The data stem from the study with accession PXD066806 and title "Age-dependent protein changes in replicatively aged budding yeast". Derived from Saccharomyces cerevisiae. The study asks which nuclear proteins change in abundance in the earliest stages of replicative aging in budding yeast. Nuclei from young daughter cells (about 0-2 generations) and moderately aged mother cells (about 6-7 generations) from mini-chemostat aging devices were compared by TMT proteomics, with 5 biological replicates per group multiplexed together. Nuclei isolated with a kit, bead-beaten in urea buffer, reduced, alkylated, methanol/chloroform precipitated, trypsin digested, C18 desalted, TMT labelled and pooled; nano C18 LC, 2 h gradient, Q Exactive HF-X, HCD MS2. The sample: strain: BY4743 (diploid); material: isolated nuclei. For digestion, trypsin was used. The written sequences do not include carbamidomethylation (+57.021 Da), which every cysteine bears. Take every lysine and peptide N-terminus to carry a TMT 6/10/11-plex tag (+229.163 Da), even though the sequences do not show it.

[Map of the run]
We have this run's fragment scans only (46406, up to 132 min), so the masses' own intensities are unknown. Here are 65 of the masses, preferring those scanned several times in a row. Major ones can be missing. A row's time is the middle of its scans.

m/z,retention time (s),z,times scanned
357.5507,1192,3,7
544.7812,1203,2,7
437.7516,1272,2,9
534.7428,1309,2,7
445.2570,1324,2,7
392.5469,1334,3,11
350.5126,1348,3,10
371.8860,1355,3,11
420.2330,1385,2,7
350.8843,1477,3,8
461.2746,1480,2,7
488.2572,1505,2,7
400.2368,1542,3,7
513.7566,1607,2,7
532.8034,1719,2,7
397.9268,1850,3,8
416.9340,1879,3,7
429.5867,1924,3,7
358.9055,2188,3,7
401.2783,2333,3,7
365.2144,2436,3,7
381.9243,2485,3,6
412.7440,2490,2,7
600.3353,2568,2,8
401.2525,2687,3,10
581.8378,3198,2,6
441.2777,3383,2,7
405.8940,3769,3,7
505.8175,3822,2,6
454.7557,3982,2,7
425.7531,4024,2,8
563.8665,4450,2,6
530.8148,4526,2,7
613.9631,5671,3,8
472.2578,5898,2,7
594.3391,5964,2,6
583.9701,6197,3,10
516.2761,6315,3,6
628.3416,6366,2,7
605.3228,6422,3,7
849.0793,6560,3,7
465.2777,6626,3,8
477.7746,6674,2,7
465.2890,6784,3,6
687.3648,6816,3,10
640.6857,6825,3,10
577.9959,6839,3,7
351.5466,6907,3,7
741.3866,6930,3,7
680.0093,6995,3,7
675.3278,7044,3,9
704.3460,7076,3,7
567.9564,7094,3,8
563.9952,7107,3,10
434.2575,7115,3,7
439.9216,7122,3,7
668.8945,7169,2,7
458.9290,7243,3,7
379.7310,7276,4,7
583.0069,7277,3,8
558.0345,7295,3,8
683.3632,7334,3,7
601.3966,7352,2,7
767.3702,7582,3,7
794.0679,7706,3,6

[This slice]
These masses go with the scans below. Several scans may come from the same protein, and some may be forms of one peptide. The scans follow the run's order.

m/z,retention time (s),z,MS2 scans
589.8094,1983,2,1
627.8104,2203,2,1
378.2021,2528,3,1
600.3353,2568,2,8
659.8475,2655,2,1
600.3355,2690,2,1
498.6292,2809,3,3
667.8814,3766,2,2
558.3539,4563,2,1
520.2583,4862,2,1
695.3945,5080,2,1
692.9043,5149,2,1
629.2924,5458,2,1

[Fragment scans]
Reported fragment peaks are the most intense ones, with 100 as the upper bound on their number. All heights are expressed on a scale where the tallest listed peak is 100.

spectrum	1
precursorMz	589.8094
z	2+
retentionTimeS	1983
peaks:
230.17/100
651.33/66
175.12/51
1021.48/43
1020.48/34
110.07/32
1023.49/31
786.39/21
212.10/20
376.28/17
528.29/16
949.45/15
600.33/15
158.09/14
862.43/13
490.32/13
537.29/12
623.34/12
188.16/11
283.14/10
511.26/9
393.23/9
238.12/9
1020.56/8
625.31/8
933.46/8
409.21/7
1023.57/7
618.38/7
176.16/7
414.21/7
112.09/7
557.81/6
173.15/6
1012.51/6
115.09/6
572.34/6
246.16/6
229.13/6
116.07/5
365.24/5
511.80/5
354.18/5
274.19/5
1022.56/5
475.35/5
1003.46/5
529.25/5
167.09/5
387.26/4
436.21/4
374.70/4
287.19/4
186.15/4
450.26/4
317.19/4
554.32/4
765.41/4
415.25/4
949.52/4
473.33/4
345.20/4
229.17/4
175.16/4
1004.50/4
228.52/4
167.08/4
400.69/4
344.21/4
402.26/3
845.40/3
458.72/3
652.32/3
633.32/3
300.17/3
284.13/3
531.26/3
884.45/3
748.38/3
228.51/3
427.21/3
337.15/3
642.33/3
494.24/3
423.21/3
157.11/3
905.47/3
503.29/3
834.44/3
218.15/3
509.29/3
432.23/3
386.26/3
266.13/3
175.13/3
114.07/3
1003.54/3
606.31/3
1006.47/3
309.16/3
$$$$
Ion assignments: tag ion 230.17, b4 651.33, y1 175.12, y8 786.39, y5 528.29, y1-NH3 158.09, b6 862.43, b3 537.29, a4 623.34, internal-PNA 283.14, y5-NH3 511.26, b1 393.23, y6-NH3 625.31, b7 933.46, y4-NH3 414.21, imm. R-NH3 112.09, y2 246.16, y2-NH3 229.13, a1 365.24, internal-PNAA 354.18, b2 450.26, y3 317.19, b8 1004.50, b6-NH3 845.40, b4-H2O 633.32, y3-NH3 300.17, b5 748.38, y6 642.33, y1-H2O 157.11, a7 905.47, a6 834.44, a3 509.29
What it could be:
1. YGSNPNAAR 99%
From: Metal resistance protein YCF1 (YCF1, P39109)

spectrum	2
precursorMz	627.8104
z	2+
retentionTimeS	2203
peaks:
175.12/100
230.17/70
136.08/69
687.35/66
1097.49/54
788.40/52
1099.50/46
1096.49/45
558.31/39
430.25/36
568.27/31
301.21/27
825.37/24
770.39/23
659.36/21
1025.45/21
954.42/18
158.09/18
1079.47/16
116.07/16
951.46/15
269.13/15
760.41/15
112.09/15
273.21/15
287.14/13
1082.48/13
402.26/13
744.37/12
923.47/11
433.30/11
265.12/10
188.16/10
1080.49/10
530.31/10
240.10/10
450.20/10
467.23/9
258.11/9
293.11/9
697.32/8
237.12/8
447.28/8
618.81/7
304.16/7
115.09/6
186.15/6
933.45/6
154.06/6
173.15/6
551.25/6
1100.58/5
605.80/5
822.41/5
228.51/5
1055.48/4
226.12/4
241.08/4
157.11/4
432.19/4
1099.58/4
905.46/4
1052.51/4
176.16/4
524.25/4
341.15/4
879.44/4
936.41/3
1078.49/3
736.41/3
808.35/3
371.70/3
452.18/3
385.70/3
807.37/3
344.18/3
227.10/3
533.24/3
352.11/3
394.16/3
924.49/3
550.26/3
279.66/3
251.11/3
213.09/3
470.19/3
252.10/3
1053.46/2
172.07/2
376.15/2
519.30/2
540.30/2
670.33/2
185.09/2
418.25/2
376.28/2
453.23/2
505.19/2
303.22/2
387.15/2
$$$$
Ion assignments: y1 175.12, tag ion 230.17, imm. Y 136.08, b4 687.35, b5 788.40, b3 558.31, b2 430.25, y4 568.27, b1 301.21, y6 825.37, b5-H2O 770.39, a4 659.36, y7 954.42, y1-NH3 158.09, b6 951.46, a5 760.41, imm. R-NH3 112.09, a1 273.21, y2-NH3 287.14, a2 402.26, a6 923.47, internal-TY 265.12, a3 530.31, internal-EQ-H2O 240.10, y3-NH3 450.20, y3 467.23, internal-EQ 258.11, internal-YE 293.11, y5 697.32, internal-TY-CO 237.12, precursor-H2O^2 618.81, y2 304.16, b6-H2O 933.45, y4-NH3 551.25, y1-H2O 157.11, y7-H2O 936.41, y6-NH3 808.35, y6-H2O 807.37, internal-ETY 394.16, y4-H2O 550.26, internal-ETY-H2O 376.15, b3-H2O 540.30, b4-NH3 670.33, internal-EQE 387.15
What it could be:
1. AEQETYER 99%
From: Myosin-3 (MYO3, P36006)

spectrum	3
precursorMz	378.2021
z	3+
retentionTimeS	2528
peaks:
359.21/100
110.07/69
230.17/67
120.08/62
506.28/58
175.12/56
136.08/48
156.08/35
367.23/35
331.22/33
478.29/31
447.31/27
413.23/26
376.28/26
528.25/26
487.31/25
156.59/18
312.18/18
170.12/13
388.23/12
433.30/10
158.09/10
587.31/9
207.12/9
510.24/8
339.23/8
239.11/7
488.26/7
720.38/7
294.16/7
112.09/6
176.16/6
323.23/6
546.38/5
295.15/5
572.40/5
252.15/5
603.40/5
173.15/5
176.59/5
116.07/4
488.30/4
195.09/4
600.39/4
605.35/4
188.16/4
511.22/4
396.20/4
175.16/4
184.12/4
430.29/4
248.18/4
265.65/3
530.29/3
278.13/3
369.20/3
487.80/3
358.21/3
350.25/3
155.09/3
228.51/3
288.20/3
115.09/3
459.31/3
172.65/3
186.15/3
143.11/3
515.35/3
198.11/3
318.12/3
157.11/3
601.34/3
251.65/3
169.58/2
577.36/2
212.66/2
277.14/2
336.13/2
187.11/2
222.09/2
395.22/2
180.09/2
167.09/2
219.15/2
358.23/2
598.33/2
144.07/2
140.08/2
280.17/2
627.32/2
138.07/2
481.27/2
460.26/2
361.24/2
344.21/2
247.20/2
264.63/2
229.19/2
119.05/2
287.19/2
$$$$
Ion assignments: b1 359.21, imm. H 110.07, tag ion 230.17, imm. F 120.08, b2 506.28, y1 175.12, a1 331.22, a2 478.29, y3 413.23, y4 528.25, y2^2 156.59, y2 312.18, y1-NH3 158.09, y3^2 207.12, y4-H2O 510.24, internal-TH 239.11, b4 720.38, imm. R-NH3 112.09, y2-NH3 295.15, b3 605.35, y4-NH3 511.22, y3-NH3 396.20, y3-H2O^2 198.11, y1-H2O 157.11, a3 577.36, y3-H2O 395.22, y5 627.32, y4^2 264.63
What it could be:
1. EFVDTHR 99%
From: Minichromosome maintenance protein 5 (MCM5, P29496)

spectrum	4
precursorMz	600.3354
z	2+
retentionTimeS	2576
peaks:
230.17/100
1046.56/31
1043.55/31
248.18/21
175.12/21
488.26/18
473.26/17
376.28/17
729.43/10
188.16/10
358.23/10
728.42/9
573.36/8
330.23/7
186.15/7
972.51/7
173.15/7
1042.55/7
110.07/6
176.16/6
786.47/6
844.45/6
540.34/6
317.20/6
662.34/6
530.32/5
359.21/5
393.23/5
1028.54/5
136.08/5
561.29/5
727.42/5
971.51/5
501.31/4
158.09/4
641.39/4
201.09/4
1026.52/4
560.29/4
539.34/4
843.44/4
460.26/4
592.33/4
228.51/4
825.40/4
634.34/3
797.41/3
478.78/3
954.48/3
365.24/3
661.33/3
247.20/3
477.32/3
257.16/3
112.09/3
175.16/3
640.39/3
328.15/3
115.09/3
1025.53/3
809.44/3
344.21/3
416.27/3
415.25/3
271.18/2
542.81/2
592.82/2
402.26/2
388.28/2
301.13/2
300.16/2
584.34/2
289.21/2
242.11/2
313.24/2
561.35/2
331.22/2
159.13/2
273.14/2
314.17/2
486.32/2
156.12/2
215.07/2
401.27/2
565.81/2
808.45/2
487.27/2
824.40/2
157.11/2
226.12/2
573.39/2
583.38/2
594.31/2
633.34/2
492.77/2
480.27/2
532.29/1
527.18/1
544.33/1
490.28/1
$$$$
Ion assignments: tag ion 230.17, y1 376.28, b2 358.23, a2 330.23, imm. Y 136.08, b4 560.29, y2 539.34, b5 661.33, y3 640.39, b6 824.40, a5 633.34, a4 532.29
What it could be:
1. GASDTYK 60%
2. GADSTYK 25%
3. something else 15%
From: Myosin-3 (MYO3, P36006), if the peptide is right

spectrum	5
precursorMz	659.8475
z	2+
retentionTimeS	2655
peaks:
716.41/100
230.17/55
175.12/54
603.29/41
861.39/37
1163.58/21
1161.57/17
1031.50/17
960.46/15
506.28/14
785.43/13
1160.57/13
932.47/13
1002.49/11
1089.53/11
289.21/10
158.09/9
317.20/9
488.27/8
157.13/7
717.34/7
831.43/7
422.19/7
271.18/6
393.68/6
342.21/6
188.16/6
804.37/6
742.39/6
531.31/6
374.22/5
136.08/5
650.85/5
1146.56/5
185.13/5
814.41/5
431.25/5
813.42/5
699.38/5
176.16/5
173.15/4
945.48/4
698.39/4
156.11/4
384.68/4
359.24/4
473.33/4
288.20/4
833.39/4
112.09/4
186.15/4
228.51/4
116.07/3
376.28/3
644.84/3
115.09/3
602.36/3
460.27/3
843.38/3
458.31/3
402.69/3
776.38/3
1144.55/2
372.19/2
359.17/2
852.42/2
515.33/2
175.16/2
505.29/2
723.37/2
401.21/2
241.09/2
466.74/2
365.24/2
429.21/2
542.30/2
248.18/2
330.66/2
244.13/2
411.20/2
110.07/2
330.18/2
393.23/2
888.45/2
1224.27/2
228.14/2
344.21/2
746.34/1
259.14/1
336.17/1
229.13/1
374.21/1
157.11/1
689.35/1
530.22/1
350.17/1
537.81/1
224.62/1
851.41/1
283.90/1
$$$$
Ion assignments: y8 716.41, tag ion 230.17, y1 175.12, b5 603.29, b9 861.39, b11 1031.50, b10 960.46, a10 932.47, y12 1002.49, a1 289.21, y1-NH3 158.09, b1 317.20, b4 488.27, internal-AI-CO 157.13, b7 717.34, y9 831.43, y2-NH3 271.18, y3-NH3 342.21, b8 804.37, b2 374.22, precursor-H2O^2 650.85, internal-AI 185.13, y9-NH3 814.41, b3 431.25, y9-H2O 813.42, y8-NH3 699.38, y11 945.48, y8-H2O 698.39, y3 359.24, y2 288.20, a9 833.39, imm. R-NH3 112.09, y6 602.36, a4 460.27, b9-H2O 843.38, y4 458.31, a8 776.38, y5 515.33, internal-SGV 244.13, y10 888.45, internal-GVA 228.14, y1-H2O 157.11, a7 689.35
What it could be:
1. SGGGN[Deamidated]GGSGVAIR 99%
From: Minichromosome maintenance protein 5 (MCM5, P29496)

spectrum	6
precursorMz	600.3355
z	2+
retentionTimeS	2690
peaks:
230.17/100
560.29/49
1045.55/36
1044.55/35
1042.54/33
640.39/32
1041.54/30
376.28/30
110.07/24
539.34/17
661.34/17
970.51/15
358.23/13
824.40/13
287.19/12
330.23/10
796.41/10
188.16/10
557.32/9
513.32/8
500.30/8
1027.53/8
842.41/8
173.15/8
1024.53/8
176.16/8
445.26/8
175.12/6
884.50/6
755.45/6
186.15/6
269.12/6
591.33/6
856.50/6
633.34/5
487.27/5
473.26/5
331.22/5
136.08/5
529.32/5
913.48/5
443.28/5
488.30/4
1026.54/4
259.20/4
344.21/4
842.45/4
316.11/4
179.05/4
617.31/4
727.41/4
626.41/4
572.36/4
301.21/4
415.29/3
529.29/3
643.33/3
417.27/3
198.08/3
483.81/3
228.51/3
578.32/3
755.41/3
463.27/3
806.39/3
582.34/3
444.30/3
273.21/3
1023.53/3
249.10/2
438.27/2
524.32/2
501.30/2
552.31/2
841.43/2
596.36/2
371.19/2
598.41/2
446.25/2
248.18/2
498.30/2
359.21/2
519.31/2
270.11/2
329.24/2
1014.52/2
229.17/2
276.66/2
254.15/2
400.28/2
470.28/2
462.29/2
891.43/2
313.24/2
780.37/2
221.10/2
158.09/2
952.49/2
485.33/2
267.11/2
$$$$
Ion assignments: tag ion 230.17, b4 560.29, y3 640.39, y1 376.28, y2 539.34, b5 661.34, b2 358.23, b6 824.40, b1 287.19, a2 330.23, a6 796.41, b3 445.26, precursor-H2O^2 591.33, a5 633.34, imm. Y 136.08, y6 913.48, a1 259.20, y5 842.45, b5-H2O 643.33, a3 417.27, b6-H2O 806.39
What it could be:
1. GASDTYK 99%
From: Myosin-3 (MYO3, P36006)

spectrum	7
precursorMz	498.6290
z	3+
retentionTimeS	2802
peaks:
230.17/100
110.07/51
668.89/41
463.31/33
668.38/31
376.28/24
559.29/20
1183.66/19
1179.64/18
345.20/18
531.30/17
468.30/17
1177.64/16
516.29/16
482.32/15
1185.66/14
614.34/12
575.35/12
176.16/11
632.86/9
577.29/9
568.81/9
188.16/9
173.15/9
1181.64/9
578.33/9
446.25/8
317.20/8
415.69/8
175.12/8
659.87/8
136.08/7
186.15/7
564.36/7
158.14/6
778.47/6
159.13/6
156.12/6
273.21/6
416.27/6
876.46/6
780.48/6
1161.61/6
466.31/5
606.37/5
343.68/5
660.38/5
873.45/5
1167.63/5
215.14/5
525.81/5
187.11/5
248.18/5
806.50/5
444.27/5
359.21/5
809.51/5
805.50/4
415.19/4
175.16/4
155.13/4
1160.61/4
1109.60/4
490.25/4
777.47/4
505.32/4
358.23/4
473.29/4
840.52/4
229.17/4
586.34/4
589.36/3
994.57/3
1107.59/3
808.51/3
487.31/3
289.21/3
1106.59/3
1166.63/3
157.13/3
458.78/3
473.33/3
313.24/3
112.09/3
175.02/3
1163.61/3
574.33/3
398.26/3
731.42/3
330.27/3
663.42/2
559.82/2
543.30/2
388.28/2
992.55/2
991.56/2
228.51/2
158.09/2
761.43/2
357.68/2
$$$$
Ion assignments: tag ion 230.17, y2 463.31, y1 376.28, b3 559.29, b1 345.20, a3 531.30, y4^2 468.30, b5^2 516.29, y6^2 575.35, y3 578.33, a1 317.20, a2 416.27, y5^2 525.81, b2 444.27, b4^2 458.78
What it could be:
1. DVDKDSK 99%
From: Myosin-3 (MYO3, P36006)

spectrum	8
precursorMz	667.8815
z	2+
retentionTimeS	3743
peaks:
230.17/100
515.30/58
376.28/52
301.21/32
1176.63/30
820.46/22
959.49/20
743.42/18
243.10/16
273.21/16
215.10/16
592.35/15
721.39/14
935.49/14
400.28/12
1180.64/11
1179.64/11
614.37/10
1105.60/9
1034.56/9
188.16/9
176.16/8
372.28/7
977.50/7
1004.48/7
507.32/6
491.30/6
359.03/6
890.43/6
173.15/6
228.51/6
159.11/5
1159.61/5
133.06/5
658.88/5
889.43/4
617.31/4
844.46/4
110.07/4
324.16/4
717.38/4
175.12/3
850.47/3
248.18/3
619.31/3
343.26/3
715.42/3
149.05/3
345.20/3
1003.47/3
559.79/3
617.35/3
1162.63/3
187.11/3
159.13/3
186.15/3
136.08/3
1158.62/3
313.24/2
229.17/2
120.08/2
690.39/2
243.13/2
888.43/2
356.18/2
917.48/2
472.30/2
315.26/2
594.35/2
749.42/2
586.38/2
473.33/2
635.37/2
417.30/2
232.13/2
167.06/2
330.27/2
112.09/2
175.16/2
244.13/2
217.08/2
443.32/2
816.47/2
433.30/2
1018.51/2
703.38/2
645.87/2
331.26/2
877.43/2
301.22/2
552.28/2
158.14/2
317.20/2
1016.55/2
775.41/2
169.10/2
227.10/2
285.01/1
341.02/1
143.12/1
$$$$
Ion assignments: tag ion 230.17, b3 515.30, y1 376.28, b1 301.21, y5 820.46, b7 959.49, b5 743.42, a1 273.21, internal-VD 215.10, y3 592.35, y4 721.39, y6 935.49, b2 400.28, b4 614.37, y7 1034.56, a2 372.28, y2 491.30, precursor-H2O^2 658.88, b6 844.46, a5 715.42, internal-VD-CO 187.11, y6-H2O 917.48, a4 586.38, internal-TD 217.08, a6 816.47, y4-H2O 703.38, y7-H2O 1016.55
What it could be:
1. AVDVETDK 99%
From: Metal resistance protein YCF1 (YCF1, P39109)

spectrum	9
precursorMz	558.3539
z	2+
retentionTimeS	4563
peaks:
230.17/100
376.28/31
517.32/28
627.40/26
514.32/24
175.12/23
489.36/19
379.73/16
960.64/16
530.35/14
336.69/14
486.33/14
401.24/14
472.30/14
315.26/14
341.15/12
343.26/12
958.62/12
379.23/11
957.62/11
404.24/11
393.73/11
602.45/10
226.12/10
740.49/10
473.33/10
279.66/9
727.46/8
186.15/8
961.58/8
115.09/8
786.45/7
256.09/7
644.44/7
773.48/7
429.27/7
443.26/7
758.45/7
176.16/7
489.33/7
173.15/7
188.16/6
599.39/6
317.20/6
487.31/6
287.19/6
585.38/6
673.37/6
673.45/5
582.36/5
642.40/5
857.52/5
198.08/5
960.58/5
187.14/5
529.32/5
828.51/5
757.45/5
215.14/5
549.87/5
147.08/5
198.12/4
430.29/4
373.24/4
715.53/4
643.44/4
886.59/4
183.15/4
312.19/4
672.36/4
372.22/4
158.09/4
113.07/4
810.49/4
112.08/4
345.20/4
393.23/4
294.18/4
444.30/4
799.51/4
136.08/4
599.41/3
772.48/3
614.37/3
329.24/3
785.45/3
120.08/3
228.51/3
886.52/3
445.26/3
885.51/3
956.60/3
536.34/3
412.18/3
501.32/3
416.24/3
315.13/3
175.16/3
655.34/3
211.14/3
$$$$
Ion assignments: tag ion 230.17, b3 517.32, y1 175.12, b2 404.24, b5 727.46, a3 489.33, y5 599.39, b1 317.20, y5-NH3 582.36, b6 828.51, y3-NH3 372.22, y1-NH3 158.09, b6-H2O 810.49, y7 799.51, b4 614.37
What it could be:
1. SSIPITIR 90%
From: Minichromosome maintenance protein 5 (MCM5, P29496)

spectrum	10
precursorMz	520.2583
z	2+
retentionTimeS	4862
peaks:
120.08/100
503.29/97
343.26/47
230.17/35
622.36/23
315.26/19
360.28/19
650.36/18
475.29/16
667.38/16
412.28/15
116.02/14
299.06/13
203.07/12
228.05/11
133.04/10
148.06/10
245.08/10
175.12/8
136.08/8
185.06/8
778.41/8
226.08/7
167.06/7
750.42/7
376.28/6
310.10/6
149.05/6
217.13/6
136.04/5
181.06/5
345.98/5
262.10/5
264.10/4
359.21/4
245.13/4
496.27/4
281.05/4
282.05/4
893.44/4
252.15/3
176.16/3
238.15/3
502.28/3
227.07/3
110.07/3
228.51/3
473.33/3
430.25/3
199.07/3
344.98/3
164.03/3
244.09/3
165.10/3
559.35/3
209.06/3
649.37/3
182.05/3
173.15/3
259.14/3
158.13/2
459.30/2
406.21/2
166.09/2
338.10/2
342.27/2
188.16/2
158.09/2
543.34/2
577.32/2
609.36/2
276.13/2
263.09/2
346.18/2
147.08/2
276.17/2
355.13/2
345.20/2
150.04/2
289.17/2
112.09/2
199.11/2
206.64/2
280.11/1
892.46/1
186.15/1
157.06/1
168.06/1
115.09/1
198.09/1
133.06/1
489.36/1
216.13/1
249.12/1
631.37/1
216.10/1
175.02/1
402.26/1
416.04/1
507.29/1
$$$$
Ion assignments: no ion series assigned
What it could be: not identified

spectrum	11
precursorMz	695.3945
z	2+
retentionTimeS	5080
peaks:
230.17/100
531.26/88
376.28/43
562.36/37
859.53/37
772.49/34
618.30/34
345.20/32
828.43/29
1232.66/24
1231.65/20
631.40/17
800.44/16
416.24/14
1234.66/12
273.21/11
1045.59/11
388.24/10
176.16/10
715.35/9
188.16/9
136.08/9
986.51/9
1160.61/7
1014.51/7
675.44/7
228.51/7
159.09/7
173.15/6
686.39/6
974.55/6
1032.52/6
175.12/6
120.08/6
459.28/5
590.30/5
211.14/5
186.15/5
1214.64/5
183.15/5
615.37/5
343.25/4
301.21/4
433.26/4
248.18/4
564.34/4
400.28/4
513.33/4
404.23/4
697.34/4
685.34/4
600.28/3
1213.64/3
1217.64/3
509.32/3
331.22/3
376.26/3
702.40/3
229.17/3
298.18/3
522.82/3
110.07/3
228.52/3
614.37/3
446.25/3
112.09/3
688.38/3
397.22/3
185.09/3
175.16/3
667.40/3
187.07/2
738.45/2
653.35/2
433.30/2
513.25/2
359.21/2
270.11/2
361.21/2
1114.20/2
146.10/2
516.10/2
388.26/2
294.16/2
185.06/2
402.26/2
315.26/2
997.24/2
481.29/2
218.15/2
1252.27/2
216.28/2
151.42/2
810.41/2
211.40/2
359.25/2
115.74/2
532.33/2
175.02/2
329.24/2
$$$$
Ion assignments: tag ion 230.17, b3 531.26, y1 376.28, y2 562.36, y5 859.53, y4 772.49, b4 618.30, b1 345.20, b6 828.43, a6 800.44, b2 416.24, y7 1045.59, a2 388.24, b5 715.35, a7 986.51, b7 1014.51, y3 675.44, imm. W 159.09, precursor-H2O^2 686.39, y6 974.55, a4 590.30, internal-PL 211.14, internal-PL-CO 183.15, b5-H2O 697.34, b4-H2O 600.28, internal-SPL 298.18, internal-PLW 397.22, internal-SP 185.09, internal-AD 187.07, b3-H2O 513.25, b6-H2O 810.41, y1-NH3 359.25
What it could be:
1. DADSPLWK 99%
From: Metal resistance protein YCF1 (YCF1, P39109)

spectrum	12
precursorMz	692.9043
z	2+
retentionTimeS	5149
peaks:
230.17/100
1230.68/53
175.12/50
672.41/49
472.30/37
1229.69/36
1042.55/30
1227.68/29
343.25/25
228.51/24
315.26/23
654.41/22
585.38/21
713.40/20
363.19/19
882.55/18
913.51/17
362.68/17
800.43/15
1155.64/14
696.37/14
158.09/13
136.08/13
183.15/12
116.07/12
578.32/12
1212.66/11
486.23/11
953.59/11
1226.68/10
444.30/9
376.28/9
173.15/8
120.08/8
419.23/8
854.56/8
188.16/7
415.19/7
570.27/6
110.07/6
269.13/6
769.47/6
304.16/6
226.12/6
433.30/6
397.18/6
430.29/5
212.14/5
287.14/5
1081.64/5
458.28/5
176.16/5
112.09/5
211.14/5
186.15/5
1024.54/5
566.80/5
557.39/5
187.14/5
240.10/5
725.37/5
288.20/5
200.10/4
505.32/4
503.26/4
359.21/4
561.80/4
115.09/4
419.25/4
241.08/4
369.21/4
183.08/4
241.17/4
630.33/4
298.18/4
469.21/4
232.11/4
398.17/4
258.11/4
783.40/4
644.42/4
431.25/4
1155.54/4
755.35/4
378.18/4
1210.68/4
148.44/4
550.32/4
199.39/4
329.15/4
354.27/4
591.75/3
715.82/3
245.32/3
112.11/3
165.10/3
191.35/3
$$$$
Ion assignments: tag ion 230.17, y1 175.12, b4 672.41, b2 472.30, y9 1042.55, b1 343.25, a1 315.26, b4-H2O 654.41, b3 585.38, y6 713.40, b6 882.55, y8 913.51, y7 800.43, y6-NH3 696.37, y1-NH3 158.09, internal-PI-CO 183.15, y4-NH3 486.23, b7 953.59, a2 444.30, a6 854.56, y3-NH3 415.19, b5 769.47, y2 304.16, y2-NH3 287.14, b8 1081.64, imm. R-NH3 112.09, internal-PI 211.14, y9-H2O 1024.54, a3 557.39, internal-QE-H2O 240.10, internal-AQ 200.10, y4 503.26, internal-SPIA 369.21, internal-LSP 298.18, internal-QE 258.11, y7-NH3 783.40, a4 644.42, internal-AQE 329.15
What it could be:
1. LELSPIAQER 99%
From: Minichromosome maintenance protein 5 (MCM5, P29496)

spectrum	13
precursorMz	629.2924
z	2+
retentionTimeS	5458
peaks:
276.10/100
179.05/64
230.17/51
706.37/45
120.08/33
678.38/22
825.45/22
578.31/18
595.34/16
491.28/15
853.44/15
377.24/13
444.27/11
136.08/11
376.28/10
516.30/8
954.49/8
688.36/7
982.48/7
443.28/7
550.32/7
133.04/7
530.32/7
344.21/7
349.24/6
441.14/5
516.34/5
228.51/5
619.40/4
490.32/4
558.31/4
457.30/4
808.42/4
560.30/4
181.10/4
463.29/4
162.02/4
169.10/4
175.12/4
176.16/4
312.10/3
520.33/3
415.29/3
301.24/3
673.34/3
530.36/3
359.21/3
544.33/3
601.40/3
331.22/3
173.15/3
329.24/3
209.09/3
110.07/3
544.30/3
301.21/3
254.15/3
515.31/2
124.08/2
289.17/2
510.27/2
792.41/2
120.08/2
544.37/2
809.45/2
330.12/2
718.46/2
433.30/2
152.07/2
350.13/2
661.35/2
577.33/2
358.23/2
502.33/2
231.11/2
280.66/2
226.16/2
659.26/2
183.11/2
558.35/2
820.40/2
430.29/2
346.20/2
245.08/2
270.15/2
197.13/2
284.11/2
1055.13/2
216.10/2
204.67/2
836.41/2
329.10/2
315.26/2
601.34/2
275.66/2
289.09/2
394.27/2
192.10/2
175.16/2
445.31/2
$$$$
Ion assignments: y2 276.10, y1 179.05, tag ion 230.17, b4 706.37, imm. F 120.08, a4 678.38, a5 825.45, b3 578.31, b2 491.28, b5 853.44, b1 377.24, a6 954.49, b4-H2O 688.36, b6 982.48, a3 550.32, imm. C(cam) 133.04, a1 349.24, b3-H2O 560.30, a2 463.29, internal-SQ 216.10, b5-NH3 836.41
What it could be:
1. FNSQFEPC 99%
From: Myosin-3 (MYO3, P36006)

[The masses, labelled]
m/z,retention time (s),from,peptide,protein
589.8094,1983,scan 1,YGSNPNAAR,YCF1
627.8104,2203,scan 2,AEQETYER,MYO3
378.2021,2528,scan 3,EFVDTHR,MCM5
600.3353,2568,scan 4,GASDTYK (uncertain),"MYO3, if the peptide is right"
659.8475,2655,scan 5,SGGGN[Deamidated]GGSGVAIR,MCM5
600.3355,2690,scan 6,GASDTYK,MYO3
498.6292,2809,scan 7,DVDKDSK,MYO3
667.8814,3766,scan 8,AVDVETDK,YCF1
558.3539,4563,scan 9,SSIPITIR,MCM5
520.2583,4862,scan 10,not assigned,-
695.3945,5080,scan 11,DADSPLWK,YCF1
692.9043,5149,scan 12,LELSPIAQER,MCM5
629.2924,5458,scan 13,FNSQFEPC,MYO3

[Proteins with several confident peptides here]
- Scans 1, 8 and 11: 3 peptides of Metal resistance protein YCF1 (YCF1, P39109). These scans cover residues 843-850, 982-990 and 1439-1446 of its 1515 residues.
- Scans 2, 6, 7 and 13: 4 peptides of Myosin-3 (MYO3, P36006). These scans cover residues 196-203, 236-242, 444-451 and 568-574 of its 1272 residues. Scan 4 may belong here too.
- Scans 3, 5, 9 and 12: 4 peptides of Minichromosome maintenance protein 5 (MCM5, P29496). These scans cover residues 312-324, 644-651, 666-675 and 736-742 of its 775 residues.